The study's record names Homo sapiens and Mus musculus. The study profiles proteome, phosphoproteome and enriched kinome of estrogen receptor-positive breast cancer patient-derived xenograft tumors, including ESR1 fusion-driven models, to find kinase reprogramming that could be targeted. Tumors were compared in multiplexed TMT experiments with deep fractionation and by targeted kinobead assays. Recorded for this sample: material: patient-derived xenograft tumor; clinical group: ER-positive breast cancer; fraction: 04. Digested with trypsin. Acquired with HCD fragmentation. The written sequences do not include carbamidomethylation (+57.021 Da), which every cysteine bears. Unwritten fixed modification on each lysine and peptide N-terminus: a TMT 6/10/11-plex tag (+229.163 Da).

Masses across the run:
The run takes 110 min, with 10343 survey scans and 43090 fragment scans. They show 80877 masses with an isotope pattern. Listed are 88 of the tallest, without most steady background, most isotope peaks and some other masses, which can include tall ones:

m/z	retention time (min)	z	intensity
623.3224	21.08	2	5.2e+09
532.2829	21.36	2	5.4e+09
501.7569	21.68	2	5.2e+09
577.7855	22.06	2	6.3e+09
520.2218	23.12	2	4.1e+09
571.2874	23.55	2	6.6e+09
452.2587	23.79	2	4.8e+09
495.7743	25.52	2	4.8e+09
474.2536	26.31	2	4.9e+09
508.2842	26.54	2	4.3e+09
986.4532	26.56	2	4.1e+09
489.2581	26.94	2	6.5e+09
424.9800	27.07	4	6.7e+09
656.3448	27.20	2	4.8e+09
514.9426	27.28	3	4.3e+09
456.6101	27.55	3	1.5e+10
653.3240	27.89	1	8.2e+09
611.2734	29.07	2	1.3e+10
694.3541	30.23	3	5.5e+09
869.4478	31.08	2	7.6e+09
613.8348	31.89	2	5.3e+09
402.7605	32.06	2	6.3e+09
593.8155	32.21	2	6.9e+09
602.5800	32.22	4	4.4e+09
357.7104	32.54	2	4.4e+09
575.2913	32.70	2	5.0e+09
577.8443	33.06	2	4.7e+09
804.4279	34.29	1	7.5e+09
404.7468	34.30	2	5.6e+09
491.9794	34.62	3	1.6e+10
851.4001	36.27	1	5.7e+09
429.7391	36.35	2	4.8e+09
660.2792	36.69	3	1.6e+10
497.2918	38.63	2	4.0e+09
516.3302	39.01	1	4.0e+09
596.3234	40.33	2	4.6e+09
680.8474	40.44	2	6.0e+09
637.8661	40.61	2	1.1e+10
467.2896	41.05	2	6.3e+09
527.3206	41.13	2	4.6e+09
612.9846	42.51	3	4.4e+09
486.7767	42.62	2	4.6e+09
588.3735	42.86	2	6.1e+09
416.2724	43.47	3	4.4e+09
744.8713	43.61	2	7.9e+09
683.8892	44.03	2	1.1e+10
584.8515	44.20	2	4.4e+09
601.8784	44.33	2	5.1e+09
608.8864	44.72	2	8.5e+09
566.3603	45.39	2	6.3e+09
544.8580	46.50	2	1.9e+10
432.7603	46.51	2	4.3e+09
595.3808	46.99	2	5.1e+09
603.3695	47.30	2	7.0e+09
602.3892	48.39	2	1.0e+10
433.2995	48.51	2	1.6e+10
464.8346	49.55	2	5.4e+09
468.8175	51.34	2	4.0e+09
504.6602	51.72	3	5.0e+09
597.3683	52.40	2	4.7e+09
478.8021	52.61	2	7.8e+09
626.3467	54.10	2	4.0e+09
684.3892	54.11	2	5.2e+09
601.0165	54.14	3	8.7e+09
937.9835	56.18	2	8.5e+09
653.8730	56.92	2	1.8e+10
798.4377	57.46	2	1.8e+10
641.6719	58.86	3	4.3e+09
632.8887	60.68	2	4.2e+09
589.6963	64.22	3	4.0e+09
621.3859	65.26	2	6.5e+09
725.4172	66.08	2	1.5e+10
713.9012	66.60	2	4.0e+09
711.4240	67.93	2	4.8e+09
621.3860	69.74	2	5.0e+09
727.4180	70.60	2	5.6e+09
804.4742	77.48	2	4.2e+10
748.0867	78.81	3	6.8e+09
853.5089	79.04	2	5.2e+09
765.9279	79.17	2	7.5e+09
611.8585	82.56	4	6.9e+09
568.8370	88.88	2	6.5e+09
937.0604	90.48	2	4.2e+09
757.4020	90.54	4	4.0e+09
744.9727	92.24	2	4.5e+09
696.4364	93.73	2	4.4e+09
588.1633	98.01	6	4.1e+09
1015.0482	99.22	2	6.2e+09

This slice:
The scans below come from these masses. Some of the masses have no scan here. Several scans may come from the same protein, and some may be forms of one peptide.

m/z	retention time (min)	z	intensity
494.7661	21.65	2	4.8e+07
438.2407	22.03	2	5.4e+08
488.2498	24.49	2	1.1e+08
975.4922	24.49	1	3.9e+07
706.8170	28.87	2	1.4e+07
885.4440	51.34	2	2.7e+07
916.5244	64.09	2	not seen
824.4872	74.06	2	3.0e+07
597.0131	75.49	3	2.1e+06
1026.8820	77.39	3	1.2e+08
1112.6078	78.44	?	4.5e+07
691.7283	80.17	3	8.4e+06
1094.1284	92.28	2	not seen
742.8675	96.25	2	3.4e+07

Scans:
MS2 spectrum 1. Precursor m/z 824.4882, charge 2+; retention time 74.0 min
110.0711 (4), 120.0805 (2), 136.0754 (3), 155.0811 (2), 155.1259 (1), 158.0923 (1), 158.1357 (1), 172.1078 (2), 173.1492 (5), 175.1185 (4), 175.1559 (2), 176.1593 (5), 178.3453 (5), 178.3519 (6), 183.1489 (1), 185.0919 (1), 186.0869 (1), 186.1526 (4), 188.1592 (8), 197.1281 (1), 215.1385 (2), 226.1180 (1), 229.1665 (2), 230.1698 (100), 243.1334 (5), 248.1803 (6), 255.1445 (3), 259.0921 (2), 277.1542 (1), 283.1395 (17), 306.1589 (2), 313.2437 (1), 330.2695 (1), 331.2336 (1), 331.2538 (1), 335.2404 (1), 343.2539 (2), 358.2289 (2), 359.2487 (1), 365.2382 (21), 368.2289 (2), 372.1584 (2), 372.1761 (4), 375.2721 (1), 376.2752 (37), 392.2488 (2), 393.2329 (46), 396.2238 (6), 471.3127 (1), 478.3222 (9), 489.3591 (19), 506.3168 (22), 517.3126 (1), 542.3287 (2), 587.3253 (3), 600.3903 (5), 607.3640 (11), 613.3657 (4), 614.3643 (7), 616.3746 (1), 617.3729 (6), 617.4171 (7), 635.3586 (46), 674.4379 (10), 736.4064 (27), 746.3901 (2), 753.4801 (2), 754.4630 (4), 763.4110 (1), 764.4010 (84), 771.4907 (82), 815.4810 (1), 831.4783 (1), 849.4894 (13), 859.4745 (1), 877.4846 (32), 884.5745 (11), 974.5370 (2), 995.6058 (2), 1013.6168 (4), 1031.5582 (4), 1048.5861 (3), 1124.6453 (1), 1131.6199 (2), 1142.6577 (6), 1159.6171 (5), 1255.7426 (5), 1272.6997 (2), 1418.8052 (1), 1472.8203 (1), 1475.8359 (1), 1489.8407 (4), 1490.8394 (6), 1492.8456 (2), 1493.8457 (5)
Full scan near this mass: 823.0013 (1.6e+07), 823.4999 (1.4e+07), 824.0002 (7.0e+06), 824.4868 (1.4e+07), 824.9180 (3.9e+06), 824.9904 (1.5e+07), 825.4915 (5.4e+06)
Matched peaks: immonium Y at 136.0754; internal PG at 155.0811; internal GQ-CO at 158.0923; internal GQ at 186.0869; internal LE-CO at 215.1385; intact tag at 230.1698; internal LE at 243.1334; internal EE at 259.0921; internal PGQ at 283.1395; y1-NH3 at 359.2487; a1 at 365.2382; internal LEE at 372.1761; y1 at 376.2752; b1 at 393.2329; internal LPGQ at 396.2238; a2 at 478.3222; y2 at 489.3591; b2 at 506.3168; y3-NH3 at 600.3903; a3 at 607.3640; y3 at 617.4171; b3 at 635.3586; y4 at 674.4379; a4 at 736.4064; b4-H2O at 746.3901; y5-NH3 at 754.4630; b4 at 764.4010; y5 at 771.4907; parent-H2O++ at 815.4810; a5 at 849.4894; b5-H2O at 859.4745; b5 at 877.4846; y6 at 884.5745; b6 at 974.5370; y7-H2O at 995.6058; y7 at 1013.6168; b7 at 1031.5582; y8-H2O at 1124.6453; a8 at 1131.6199; y8 at 1142.6577; b8 at 1159.6171; y9 at 1255.7426; b9 at 1272.6997
Plausible peptides:
1) YLEELPGQLK (very strong, 99%)
Source protein: Glutathione S-transferase Mu 3 (GSTM3, P21266, Homo sapiens)

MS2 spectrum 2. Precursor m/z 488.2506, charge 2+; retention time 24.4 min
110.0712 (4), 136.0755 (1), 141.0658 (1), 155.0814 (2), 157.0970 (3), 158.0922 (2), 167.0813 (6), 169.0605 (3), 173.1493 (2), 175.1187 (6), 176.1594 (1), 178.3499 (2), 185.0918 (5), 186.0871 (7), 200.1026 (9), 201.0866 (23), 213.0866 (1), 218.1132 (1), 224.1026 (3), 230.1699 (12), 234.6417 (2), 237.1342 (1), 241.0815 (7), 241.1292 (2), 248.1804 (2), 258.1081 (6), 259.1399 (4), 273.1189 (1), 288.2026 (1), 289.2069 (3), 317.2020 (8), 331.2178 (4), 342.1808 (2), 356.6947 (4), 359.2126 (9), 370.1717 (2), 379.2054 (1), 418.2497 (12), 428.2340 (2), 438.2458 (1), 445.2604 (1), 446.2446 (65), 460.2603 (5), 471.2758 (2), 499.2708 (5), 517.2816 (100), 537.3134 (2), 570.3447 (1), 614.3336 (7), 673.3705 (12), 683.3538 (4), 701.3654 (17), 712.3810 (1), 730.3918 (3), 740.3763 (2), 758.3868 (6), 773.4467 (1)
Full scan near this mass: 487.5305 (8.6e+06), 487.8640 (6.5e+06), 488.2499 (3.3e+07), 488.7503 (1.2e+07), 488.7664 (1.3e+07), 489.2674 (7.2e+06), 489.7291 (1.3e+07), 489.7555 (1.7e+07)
Matched peaks: internal PS-CO at 157.0970; internal GQ-CO at 158.0922; internal PS-H2O at 167.0813; internal PS at 185.0918; internal GQ at 186.0871; y2-H2O at 200.1026; y2-NH3 at 201.0866; y2 at 218.1132; intact tag at 230.1699; y3-NH3 at 258.1081; internal SGQ at 273.1189; a1 at 289.2069; b1 at 317.2020; internal PSGQ at 370.1717; a2 at 418.2497; b2-H2O at 428.2340; b2 at 446.2446; b3-H2O at 499.2708; b3 at 517.2816; b4 at 614.3336; a5 at 673.3705; b5-H2O at 683.3538; b5 at 701.3654; a6 at 730.3918; b6-H2O at 740.3763; b6 at 758.3868
Plausible peptides:
1) SEAPSGQA (very strong, 99%)
Source protein: Dipeptidyl peptidase 3 (DPP3, Q9NY33, Homo sapiens)

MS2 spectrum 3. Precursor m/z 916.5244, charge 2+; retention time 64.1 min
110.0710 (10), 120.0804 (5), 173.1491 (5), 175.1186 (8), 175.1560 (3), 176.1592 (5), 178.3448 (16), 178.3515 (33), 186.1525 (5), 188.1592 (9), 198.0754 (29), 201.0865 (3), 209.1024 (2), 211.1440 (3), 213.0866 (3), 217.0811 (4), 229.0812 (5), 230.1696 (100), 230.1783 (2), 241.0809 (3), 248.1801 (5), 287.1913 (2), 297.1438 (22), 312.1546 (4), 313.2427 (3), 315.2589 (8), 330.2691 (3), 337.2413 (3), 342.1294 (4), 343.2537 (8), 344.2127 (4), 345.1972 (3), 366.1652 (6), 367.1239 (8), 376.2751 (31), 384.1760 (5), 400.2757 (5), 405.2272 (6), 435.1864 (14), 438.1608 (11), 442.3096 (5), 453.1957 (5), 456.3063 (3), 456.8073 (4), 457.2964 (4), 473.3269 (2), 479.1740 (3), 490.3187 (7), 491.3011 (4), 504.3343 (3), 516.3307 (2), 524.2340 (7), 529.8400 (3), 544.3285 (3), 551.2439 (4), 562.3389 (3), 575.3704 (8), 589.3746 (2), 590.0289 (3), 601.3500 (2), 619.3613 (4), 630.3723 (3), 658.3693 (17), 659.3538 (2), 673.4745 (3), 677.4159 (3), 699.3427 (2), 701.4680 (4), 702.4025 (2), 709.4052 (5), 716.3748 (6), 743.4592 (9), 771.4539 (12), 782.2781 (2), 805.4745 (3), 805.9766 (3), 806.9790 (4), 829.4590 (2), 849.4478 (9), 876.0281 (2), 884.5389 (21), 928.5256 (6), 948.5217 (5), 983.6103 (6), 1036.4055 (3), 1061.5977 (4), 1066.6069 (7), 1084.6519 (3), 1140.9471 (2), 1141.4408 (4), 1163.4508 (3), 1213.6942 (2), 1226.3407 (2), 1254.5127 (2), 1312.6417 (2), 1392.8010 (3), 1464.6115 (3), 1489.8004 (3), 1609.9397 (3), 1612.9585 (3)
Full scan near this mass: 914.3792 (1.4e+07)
Matched peaks: intact tag at 230.1696; a1 at 315.2589; b1 at 343.2537; y1 at 376.2751; b2 at 400.2757; b3 at 457.2964; y2 at 490.3187; a4 at 516.3307; b4 at 544.3285; y3-H2O at 601.3500; y3 at 619.3613; a5 at 630.3723; b5 at 658.3693; a6 at 743.4592; b6 at 771.4539; y5 at 849.4478; b7 at 884.5389; y6 at 948.5217; b8 at 983.6103; y7 at 1061.5977; b9 at 1084.6519; b10 at 1213.6942; y12 at 1489.8004
Plausible peptides:
1) LGGSNILVTEENK (very strong, 99%)
Source protein: NEDD4-like E3 ubiquitin-protein ligase WWP1 (WWP1, Q9H0M0, Homo sapiens)

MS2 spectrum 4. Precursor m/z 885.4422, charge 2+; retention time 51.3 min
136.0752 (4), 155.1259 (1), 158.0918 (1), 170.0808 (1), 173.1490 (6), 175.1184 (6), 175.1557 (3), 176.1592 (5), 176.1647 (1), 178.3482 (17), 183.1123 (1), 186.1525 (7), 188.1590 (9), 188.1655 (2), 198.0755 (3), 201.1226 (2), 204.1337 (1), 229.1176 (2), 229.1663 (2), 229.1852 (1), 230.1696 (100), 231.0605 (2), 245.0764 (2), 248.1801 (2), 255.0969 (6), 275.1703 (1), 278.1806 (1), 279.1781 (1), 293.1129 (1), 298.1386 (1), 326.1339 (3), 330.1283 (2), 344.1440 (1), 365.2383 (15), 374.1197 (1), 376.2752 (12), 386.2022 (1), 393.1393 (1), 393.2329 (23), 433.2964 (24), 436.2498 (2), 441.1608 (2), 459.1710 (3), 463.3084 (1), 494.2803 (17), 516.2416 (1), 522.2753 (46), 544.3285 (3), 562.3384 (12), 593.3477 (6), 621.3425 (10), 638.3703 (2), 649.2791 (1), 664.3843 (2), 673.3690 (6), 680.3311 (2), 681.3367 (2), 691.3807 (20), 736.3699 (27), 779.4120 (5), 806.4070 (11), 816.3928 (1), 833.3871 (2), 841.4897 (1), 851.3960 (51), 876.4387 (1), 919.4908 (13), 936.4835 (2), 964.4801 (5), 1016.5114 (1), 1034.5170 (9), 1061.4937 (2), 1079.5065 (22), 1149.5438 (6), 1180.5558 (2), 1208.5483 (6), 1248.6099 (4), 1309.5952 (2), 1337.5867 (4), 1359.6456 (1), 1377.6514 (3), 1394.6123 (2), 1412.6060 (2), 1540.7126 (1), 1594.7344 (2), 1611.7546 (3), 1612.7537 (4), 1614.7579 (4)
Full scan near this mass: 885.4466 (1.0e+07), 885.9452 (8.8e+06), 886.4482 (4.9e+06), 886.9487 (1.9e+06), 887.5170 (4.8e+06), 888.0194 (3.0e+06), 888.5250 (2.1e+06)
Matched peaks: immonium Y at 136.0752; internal EV-CO at 201.1226; internal EV at 229.1176; intact tag at 230.1696; internal DD at 231.0605; internal DE at 245.0764; internal EVD-H2O at 326.1339; internal VDD at 330.1283; internal EVD at 344.1440; a1 at 365.2383; internal DEE at 374.1197; y1 at 376.2752; b1 at 393.2329; y2 at 433.2964; internal EVDD at 459.1710; a2 at 494.2803; b2 at 522.2753; y3-H2O at 544.3285; y3 at 562.3384; a3 at 593.3477; b3 at 621.3425; y4-H2O at 673.3690; y10-H2O++ at 680.3311; y4 at 691.3807; b4 at 736.3699; y5 at 806.4070; b5-H2O at 833.3871; b5 at 851.3960; parent-H2O++ at 876.4387; y6 at 919.4908; a6 at 936.4835; b6 at 964.4801; y7-H2O at 1016.5114; y7 at 1034.5170; b7-H2O at 1061.4937; b7 at 1079.5065; y8 at 1149.5438; a8 at 1180.5558; b8 at 1208.5483; y9 at 1248.6099; a9 at 1309.5952; b9 at 1337.5867; y10-H2O at 1359.6456; y10 at 1377.6514; b10 at 1394.6123
Plausible peptides:
1) YEVDDIDEEGK (very strong, 99%)
Source protein: SAGA-associated factor 29 (SGF29, Q96ES7, Homo sapiens)

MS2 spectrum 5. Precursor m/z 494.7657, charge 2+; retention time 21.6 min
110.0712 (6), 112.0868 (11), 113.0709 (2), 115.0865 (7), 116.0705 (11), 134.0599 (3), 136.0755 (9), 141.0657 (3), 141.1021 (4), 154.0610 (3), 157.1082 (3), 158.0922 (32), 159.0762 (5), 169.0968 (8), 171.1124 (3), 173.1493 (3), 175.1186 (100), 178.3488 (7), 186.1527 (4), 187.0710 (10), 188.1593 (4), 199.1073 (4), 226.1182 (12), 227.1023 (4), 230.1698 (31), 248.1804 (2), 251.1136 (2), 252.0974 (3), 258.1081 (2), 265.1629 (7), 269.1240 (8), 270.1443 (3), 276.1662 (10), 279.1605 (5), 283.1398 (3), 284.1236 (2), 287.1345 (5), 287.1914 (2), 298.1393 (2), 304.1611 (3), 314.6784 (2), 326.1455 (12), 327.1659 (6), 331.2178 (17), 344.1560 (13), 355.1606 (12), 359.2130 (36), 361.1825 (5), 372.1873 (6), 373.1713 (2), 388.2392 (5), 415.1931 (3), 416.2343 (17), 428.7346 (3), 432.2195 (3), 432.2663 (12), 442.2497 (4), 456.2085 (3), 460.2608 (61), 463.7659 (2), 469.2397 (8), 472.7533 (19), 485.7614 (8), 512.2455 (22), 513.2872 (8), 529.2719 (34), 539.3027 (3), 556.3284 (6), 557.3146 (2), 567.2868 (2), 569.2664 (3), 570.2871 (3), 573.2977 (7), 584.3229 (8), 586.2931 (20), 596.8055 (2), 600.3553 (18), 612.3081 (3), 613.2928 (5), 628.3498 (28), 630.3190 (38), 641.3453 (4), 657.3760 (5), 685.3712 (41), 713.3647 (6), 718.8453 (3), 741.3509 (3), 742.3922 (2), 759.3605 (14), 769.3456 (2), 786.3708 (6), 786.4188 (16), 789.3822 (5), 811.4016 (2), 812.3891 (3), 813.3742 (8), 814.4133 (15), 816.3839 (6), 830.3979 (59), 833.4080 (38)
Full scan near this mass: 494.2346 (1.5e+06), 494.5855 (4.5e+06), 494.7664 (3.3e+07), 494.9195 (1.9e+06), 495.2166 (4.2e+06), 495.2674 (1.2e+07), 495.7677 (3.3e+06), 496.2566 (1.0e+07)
Matched peaks: immonium R-NH3 at 112.0868; internal PA-CO at 141.1021; y1-H2O at 157.1082; y1-NH3 at 158.0922; internal GE-CO at 159.0762; internal PA at 169.0968; internal TP-CO at 171.1124; y1 at 175.1186; internal GE at 187.0710; internal TP at 199.1073; internal PAG at 226.1182; intact tag at 230.1698; internal AGE at 258.1081; internal TPA at 270.1443; y2-NH3 at 287.1345; y2 at 304.1611; internal TPAG at 327.1659; a1 at 331.2178; y3-NH3 at 344.1560; internal PAGE at 355.1606; b1 at 359.2130; y3 at 361.1825; y4-NH3 at 415.1931; y4 at 432.2195; a2 at 432.2663; b2-H2O at 442.2497; b2 at 460.2608; parent-H2O++ at 485.7614; y5-NH3 at 512.2455; y5 at 529.2719; b3-H2O at 539.3027; b3 at 557.3146; a4 at 600.3553; y6-H2O at 612.3081; y6-NH3 at 613.2928; b4 at 628.3498; y6 at 630.3190; a5 at 657.3760; b5 at 685.3712; a6 at 786.4188; b6 at 814.4133
Plausible peptides:
1) ETPAGER (very strong, 99%)
Source protein: Pleckstrin homology domain-containing family O member 2 (Plekho2, Q8K124, Mus musculus)

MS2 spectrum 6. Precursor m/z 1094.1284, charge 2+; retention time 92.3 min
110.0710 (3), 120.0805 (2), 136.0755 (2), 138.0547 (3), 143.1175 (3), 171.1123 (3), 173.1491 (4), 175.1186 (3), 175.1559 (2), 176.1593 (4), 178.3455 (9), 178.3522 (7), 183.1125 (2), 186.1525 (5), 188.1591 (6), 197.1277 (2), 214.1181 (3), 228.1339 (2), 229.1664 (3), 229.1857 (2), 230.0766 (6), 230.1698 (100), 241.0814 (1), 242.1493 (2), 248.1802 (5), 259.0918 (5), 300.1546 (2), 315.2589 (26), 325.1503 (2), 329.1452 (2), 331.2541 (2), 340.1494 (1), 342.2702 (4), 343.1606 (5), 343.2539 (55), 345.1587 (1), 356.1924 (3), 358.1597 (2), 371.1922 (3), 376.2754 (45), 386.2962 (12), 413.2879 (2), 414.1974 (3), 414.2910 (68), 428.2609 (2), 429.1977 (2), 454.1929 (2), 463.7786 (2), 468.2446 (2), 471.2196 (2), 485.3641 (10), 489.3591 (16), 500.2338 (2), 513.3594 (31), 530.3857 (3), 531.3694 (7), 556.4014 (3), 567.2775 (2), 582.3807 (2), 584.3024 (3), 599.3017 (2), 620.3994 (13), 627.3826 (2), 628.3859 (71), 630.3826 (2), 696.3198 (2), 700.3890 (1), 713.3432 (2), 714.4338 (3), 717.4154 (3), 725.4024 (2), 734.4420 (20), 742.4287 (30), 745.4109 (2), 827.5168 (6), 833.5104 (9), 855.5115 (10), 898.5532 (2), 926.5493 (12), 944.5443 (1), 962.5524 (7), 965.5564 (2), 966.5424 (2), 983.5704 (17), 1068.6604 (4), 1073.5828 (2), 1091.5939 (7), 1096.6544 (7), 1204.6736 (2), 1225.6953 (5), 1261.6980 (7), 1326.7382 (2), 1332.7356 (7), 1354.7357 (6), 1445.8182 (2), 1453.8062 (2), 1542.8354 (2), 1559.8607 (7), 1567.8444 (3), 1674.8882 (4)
Matched peaks: internal AV-CO at 143.1175; internal AV at 171.1123; internal VN at 214.1181; internal NI at 228.1339; internal N[Deamidated]N at 230.0766; intact tag at 230.1698; internal EE-H2O at 241.0814; internal IAG at 242.1493; internal EE at 259.0918; internal GIE at 300.1546; a1 at 315.2589; internal VN[Deamidated]N at 329.1452; internal EEV-H2O at 340.1494; internal N[Deamidated]NI at 343.1606; b1 at 343.2539; internal VNM at 345.1587; internal NIAG at 356.1924; internal EEV at 358.1597; internal AGIE at 371.1922; y1 at 376.2754; a2 at 386.2962; internal N[Deamidated]NIA at 414.1974; b2 at 414.2910; internal GIEE at 429.1977; a3 at 485.3641; y2 at 489.3591; b3 at 513.3594; y3 at 620.3994; b4 at 628.3859; a5 at 714.4338; y4-NH3 at 717.4154; b5-NH3 at 725.4024; y4 at 734.4420; b5 at 742.4287; a6 at 827.5168; y5 at 833.5104; b6 at 855.5115; a7 at 898.5532; b7 at 926.5493; y6-H2O at 944.5443; y6 at 962.5524; b8-H2O at 965.5564; b8-NH3 at 966.5424; b8 at 983.5704; a9 at 1068.6604; y7-H2O at 1073.5828; y7 at 1091.5939; b9 at 1096.6544; y8 at 1204.6736; b10 at 1225.6953; y9 at 1261.6980; a11 at 1326.7382; y10 at 1332.7356; b11 at 1354.7357; y11 at 1445.8182; b12 at 1453.8062; y12-NH3 at 1542.8354; y12 at 1559.8607; b13 at 1567.8444; y13 at 1674.8882
Plausible peptides:
1) LAVN[Deamidated]NIAGIEEVNMIK (very strong, 99%)
Source protein: Transcription factor BTF3 homolog 4 (BTF3L4, Q96K17, Homo sapiens)

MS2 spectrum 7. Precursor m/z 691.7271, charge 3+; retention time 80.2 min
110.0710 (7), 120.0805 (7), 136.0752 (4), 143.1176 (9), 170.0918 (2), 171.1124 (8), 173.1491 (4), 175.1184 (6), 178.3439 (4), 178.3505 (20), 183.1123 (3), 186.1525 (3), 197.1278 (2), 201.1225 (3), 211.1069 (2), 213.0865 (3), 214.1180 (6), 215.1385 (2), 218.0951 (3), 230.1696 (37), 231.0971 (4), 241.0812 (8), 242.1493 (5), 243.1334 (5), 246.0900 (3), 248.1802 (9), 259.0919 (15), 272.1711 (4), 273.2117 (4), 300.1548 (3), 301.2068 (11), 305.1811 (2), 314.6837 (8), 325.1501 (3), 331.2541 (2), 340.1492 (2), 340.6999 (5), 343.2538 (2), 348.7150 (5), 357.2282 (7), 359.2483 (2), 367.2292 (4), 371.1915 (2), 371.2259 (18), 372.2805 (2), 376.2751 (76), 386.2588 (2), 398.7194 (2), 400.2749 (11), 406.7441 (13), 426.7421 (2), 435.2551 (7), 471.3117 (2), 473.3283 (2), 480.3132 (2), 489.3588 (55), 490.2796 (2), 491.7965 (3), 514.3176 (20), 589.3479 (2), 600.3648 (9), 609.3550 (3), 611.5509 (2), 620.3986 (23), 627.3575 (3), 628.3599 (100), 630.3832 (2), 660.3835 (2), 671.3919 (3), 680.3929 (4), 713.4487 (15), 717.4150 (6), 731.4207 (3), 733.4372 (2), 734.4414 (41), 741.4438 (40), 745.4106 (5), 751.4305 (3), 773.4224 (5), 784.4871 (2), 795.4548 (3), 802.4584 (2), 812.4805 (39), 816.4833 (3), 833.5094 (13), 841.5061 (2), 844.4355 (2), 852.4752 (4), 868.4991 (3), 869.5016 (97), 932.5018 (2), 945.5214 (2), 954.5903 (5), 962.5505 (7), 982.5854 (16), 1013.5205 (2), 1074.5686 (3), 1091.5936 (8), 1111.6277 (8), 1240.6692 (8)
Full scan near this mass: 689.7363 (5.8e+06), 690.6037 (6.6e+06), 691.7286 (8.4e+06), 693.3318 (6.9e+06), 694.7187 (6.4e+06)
Compared with scan 6, the neutral mass is about 114.08 Da lighter. Shared peaks include that scan's y1, y2, y3, y4, y5, y6 and y7. Shifted by that mass: scan 6's b5 to 628.3599 (b4 here), b6 to 741.4438 (b5 here), b7 to 812.4805 (b6 here), b8 to 869.5016 (b7 here), b9 to 982.5854 (b8 here).
Matched peaks: internal GI-CO at 143.1176; internal GI at 171.1124; internal VN at 214.1180; internal IE-CO at 215.1385; internal NM-CO at 218.0951; intact tag at 230.1696; internal EE-CO at 231.0971; internal EE-H2O at 241.0812; internal IAG at 242.1493; internal IE at 243.1334; internal NM at 246.0900; internal EE at 259.0919; a1 at 273.2117; internal GIE at 300.1548; b1 at 301.2068; y1-NH3 at 359.2483; internal AGIE at 371.1915; a2 at 372.2805; y1 at 376.2751; b2 at 400.2749; y2 at 489.3588; b3 at 514.3176; a4 at 600.3648; y3 at 620.3986; b4 at 628.3599; a5 at 713.4487; y4-NH3 at 717.4150; y4 at 734.4414; b5 at 741.4438; a6 at 784.4871; b6-NH3 at 795.4548; b6 at 812.4805; y5-NH3 at 816.4833; y5 at 833.5094; a7 at 841.5061; b7-NH3 at 852.4752; b7 at 869.5016; y6-NH3 at 945.5214; a8 at 954.5903; y6 at 962.5505; b8 at 982.5854; y7-NH3 at 1074.5686; y7 at 1091.5936; b9 at 1111.6277; b10 at 1240.6692
Plausible peptides:
1) AVNNIAGIEEVNMIK (very strong, 99%)
Source protein: Transcription factor BTF3 homolog 4 (BTF3L4, Q96K17, Homo sapiens)

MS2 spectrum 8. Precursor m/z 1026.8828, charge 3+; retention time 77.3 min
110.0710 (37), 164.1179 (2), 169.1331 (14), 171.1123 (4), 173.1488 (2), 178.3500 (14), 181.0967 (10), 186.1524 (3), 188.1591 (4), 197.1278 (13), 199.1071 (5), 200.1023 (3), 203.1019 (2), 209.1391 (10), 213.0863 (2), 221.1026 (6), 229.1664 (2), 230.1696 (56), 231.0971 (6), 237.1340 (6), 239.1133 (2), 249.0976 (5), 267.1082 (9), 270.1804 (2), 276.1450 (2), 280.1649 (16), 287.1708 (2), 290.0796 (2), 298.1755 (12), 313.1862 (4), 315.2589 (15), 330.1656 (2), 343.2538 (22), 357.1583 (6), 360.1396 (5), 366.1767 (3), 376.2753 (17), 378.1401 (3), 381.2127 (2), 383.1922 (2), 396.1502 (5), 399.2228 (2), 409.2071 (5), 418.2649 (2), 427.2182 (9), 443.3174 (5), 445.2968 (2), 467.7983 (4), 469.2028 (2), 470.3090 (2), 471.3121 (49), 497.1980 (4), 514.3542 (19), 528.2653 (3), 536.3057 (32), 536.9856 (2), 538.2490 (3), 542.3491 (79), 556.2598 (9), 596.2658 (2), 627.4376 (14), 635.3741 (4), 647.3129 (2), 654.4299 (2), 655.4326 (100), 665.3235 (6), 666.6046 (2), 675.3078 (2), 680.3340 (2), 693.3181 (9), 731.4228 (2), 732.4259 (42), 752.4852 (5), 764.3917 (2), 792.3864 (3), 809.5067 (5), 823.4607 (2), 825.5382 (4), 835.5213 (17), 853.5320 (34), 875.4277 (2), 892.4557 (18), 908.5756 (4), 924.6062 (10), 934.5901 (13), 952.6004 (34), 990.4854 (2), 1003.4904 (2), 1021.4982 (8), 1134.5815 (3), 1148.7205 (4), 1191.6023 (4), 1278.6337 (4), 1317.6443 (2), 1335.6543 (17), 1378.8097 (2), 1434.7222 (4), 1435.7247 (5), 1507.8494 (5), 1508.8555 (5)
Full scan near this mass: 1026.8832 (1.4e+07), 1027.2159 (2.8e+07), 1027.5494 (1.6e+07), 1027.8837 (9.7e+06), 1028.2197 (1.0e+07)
Matched peaks: immonium H at 110.0710; internal VP-CO at 169.1331; internal GL at 171.1123; internal PT-H2O at 181.0967; internal VP at 197.1278; internal PT at 199.1071; internal QA at 200.1023; internal TE-CO at 203.1019; internal HV-CO at 209.1391; internal TE-H2O at 213.0863; intact tag at 230.1696; internal TE at 231.0971; internal HV at 237.1340; internal EH-CO at 239.1133; internal EH-H2O at 249.0976; internal EH at 267.1082; internal PTV-H2O at 280.1649; internal EC at 290.0796; internal PTV at 298.1755; internal QAL at 313.1862; a1 at 315.2589; internal VTE at 330.1656; b1 at 343.2538; internal CPV at 357.1583; internal TEE at 360.1396; internal EHV at 366.1767; y1 at 376.2753; internal EEH-H2O at 378.1401; internal EEH at 396.1502; internal PVTE at 427.2182; a2 at 443.3174; b2 at 471.3121; internal TEEH at 497.1980; a3 at 514.3542; y2 at 536.3057; b3 at 542.3491; internal PVTEE at 556.2598; a4 at 627.4376; y3 at 635.3741; b4 at 655.4326; internal PVTEEH at 693.3181; y4 at 732.4259; b5 at 752.4852; a6 at 825.5382; b6-H2O at 835.5213; b6 at 853.5320; y5-NH3 at 875.4277; y5 at 892.4557; a7 at 924.6062; b7-H2O at 934.5901; b7 at 952.6004; y6-H2O at 1003.4904; y6 at 1021.4982; y7 at 1134.5815; b9 at 1148.7205; y8 at 1191.6023; y9 at 1278.6337; y10-H2O at 1317.6443; y10 at 1335.6543; b11 at 1378.8097; y11 at 1434.7222; y11 iso1 at 1435.7247; b12 at 1507.8494; b12 iso1 at 1508.8555
Plausible peptides:
1) IQALPTVPVTEEHVGSGLECPVCK (very strong, 99%)
Source protein: E3 ubiquitin-protein ligase RNF126 (RNF126, Q9BV68, Homo sapiens)

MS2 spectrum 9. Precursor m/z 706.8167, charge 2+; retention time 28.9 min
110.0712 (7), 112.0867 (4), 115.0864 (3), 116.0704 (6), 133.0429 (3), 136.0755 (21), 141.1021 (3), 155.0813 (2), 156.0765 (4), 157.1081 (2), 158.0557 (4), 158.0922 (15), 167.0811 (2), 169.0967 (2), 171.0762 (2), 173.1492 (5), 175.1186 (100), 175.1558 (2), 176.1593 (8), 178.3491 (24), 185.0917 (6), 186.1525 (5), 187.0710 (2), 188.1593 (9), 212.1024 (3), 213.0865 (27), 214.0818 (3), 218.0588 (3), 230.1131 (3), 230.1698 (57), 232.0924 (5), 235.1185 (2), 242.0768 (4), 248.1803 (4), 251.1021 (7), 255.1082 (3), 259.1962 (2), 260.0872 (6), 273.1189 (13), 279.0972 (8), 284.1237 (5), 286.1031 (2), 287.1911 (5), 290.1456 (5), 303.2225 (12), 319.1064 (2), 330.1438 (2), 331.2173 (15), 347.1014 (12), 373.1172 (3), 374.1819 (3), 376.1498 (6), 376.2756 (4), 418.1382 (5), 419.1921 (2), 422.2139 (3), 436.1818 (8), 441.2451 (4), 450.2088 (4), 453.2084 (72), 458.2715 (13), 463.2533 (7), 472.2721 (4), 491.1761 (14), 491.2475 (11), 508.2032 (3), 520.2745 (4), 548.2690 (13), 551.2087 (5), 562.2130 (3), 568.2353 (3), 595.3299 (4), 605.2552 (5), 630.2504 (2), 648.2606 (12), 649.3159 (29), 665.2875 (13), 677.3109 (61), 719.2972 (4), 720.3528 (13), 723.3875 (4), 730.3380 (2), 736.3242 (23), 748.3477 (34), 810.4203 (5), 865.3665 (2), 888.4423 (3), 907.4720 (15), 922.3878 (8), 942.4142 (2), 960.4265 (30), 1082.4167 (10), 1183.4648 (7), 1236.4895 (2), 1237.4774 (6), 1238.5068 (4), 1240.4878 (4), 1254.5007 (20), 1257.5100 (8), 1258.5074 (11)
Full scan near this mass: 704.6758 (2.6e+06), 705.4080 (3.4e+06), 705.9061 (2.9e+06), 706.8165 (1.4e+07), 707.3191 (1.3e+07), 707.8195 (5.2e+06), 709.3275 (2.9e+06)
Matched peaks: immonium R-NH3 at 112.0867; immonium C(cam) at 133.0429; immonium Y at 136.0755; internal AP-CO at 141.1021; y1-H2O at 157.1081; y1-NH3 at 158.0922; internal AP at 169.0967; y1 at 175.1186; internal PD-CO at 185.0917; internal GE at 187.0710; internal PD at 213.0865; internal CG at 218.0588; intact tag at 230.1698; internal DY-CO at 251.1021; y2-NH3 at 273.1189; internal DY at 279.0972; internal APD at 284.1237; y2 at 290.1456; a1 at 303.2225; b1 at 331.2173; internal CGE at 347.1014; internal PDY at 376.1498; internal CGEA at 418.1382; y3-NH3 at 436.1818; y3 at 453.2084; a2 at 463.2533; internal PDYD at 491.1761; b2 at 491.2475; a3 at 520.2745; b3 at 548.2690; y4-NH3 at 551.2087; y4 at 568.2353; y5-NH3 at 648.2606; a4 at 649.3159; y5 at 665.2875; b4 at 677.3109; y6-NH3 at 719.2972; a5 at 720.3528; b5-H2O at 730.3380; y6 at 736.3242; b5 at 748.3477; y7 at 865.3665; y8 at 922.3878; b7-H2O at 942.4142; b7 at 960.4265; y9 at 1082.4167; b9 at 1238.5068
Plausible peptides:
1) TCGEAPDYDR (very strong, 99%)
Source protein: Glutathione S-transferase Mu 3 (GSTM3, P21266, Homo sapiens)

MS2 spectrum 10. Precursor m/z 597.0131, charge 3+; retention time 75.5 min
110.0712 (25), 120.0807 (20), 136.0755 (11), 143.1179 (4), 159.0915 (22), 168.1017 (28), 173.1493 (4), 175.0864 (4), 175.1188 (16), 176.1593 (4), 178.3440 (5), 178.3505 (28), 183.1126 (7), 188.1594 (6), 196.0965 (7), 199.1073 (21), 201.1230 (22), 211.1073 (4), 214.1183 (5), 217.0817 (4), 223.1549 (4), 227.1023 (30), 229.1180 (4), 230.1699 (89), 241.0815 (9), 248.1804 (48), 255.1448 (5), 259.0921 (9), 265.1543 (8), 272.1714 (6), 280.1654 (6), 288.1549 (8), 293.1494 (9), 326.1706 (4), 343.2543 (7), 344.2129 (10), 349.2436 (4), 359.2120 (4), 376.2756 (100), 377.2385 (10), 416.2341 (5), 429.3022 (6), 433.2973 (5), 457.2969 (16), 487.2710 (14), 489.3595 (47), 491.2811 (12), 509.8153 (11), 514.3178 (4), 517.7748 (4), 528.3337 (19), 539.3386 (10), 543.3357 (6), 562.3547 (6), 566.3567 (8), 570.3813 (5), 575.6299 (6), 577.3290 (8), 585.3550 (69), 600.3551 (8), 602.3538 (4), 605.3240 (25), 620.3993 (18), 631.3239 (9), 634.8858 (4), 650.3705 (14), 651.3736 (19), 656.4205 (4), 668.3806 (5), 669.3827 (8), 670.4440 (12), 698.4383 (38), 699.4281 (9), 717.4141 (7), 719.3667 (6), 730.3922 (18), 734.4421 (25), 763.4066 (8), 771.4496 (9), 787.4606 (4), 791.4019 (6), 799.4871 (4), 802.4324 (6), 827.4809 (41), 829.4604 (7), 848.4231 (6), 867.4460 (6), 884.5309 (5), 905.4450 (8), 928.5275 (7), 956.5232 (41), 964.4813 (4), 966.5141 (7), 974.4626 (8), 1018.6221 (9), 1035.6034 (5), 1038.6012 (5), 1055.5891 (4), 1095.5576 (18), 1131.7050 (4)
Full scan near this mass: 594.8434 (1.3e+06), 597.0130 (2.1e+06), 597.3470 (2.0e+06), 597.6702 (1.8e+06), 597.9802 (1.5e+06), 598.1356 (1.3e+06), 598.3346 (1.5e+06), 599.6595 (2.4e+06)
Against scan 7, this peptide measures about 284.14 Da lighter. The peaks in common include scan 7's y1, y2, y3 and y4. Moved by the same mass: scan 7's b4 to 344.2129 (b1 here), b5 to 457.2969 (b2 here), b6 to 528.3337 (b3 here), b7 to 585.3550 (b4 here), b8 to 698.4383 (b5 here).
Matched peaks: intact tag at 230.1699; b1 at 344.2129; y4-NH3++ at 359.2120; y1 at 376.2756; a2 at 429.3022; b2 at 457.2969; y2 at 489.3595; b3 at 528.3337; b4 at 585.3550; y3 at 620.3993; a5 at 670.4440; b5 at 698.4383; y4-NH3 at 717.4141; y4 at 734.4421; a6 at 799.4871; b6 at 827.4809; a7 at 928.5275; b7 at 956.5232; b8 at 1055.5891
Plausible peptides:
1) NIAGIEEVNMIK (very strong, 99%)
Source protein: Transcription factor BTF3 homolog 4 (BTF3L4, Q96K17, Homo sapiens)

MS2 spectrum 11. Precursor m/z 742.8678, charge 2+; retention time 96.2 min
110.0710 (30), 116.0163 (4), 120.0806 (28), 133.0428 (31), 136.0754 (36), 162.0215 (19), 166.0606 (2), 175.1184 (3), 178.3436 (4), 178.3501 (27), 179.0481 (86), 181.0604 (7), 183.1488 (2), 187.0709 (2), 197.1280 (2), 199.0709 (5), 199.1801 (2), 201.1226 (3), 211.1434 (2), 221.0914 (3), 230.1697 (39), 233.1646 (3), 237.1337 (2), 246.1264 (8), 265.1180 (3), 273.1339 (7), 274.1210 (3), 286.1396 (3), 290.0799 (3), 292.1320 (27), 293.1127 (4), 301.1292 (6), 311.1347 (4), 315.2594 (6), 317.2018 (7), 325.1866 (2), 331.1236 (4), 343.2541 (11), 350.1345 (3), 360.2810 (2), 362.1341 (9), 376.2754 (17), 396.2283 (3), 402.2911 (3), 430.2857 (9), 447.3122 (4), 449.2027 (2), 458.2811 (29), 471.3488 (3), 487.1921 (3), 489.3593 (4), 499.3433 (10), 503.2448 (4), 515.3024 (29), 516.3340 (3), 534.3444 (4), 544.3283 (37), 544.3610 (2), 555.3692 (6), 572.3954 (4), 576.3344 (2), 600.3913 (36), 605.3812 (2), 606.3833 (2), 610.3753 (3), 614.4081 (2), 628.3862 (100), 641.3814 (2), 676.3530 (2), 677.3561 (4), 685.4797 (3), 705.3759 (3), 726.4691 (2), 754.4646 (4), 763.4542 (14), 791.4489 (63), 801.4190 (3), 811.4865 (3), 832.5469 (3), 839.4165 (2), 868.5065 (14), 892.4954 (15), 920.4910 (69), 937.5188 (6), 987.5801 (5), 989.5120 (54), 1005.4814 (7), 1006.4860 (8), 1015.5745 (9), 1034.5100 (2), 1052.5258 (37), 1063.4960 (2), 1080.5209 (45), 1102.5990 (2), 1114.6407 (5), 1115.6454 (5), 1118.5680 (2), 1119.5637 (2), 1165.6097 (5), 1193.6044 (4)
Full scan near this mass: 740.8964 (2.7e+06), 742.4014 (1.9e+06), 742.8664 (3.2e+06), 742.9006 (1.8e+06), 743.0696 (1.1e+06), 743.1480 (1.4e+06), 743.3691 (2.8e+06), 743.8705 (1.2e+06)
Matched peaks: immonium C(cam) at 133.0428; immonium Y at 136.0754; y1 at 179.0481; intact tag at 230.1697; internal YE-CO at 265.1180; y2-H2O at 274.1210; internal DGL at 286.1396; internal EC at 290.0799; y2 at 292.1320; internal YE at 293.1127; a1 at 315.2594; b1 at 343.2541; a2 at 430.2857; internal DGLY at 449.2027; b2 at 458.2811; b3 at 515.3024; a4 at 600.3913; b4-H2O at 610.3753; b4 at 628.3862; a5 at 763.4542; b5 at 791.4489; a6 at 892.4954; b6 at 920.4910; a7 at 1052.5258; b7 at 1080.5209; a8 at 1165.6097; b8 at 1193.6044
Plausible peptides:
1) LDGLYECILC (very strong, 99%)
Source protein: Succinate dehydrogenase [ubiquinone] iron-sulfur subunit, mitochondrial (SDHB, P21912, Homo sapiens)

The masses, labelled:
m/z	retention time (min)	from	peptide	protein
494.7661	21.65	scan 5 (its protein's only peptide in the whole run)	ETPAGER	Plekho2 (rests on one peptide)
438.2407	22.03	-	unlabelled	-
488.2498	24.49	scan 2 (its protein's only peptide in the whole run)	SEAPSGQA	DPP3 (rests on one peptide)
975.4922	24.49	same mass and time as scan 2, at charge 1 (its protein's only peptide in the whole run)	SEAPSGQA	DPP3 (rests on one peptide)
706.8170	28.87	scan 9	TCGEAPDYDR	GSTM3
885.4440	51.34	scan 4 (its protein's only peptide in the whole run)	YEVDDIDEEGK	SGF29 (rests on one peptide)
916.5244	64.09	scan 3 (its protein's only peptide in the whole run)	LGGSNILVTEENK	WWP1 (rests on one peptide)
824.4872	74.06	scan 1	YLEELPGQLK	GSTM3
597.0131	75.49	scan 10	NIAGIEEVNMIK	BTF3L4
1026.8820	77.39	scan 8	IQALPTVPVTEEHVGSGLECPVCK	RNF126
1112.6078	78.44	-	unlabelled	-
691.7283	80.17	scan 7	AVNNIAGIEEVNMIK	BTF3L4
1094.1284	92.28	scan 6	LAVN[Deamidated]NIAGIEEVNMIK	BTF3L4
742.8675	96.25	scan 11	LDGLYECILC	SDHB

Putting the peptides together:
- Scans 1 and 9: 2 peptides of Glutathione S-transferase Mu 3 (GSTM3, P21266, Homo sapiens). These scans cover residues 38-47 and 131-140 of its 225 residues.
- Scans 6, 7 and 10: 3 peptides of Transcription factor BTF3 homolog 4 (BTF3L4, Q96K17, Homo sapiens). These scans cover residues 46-61 of its 158 residues.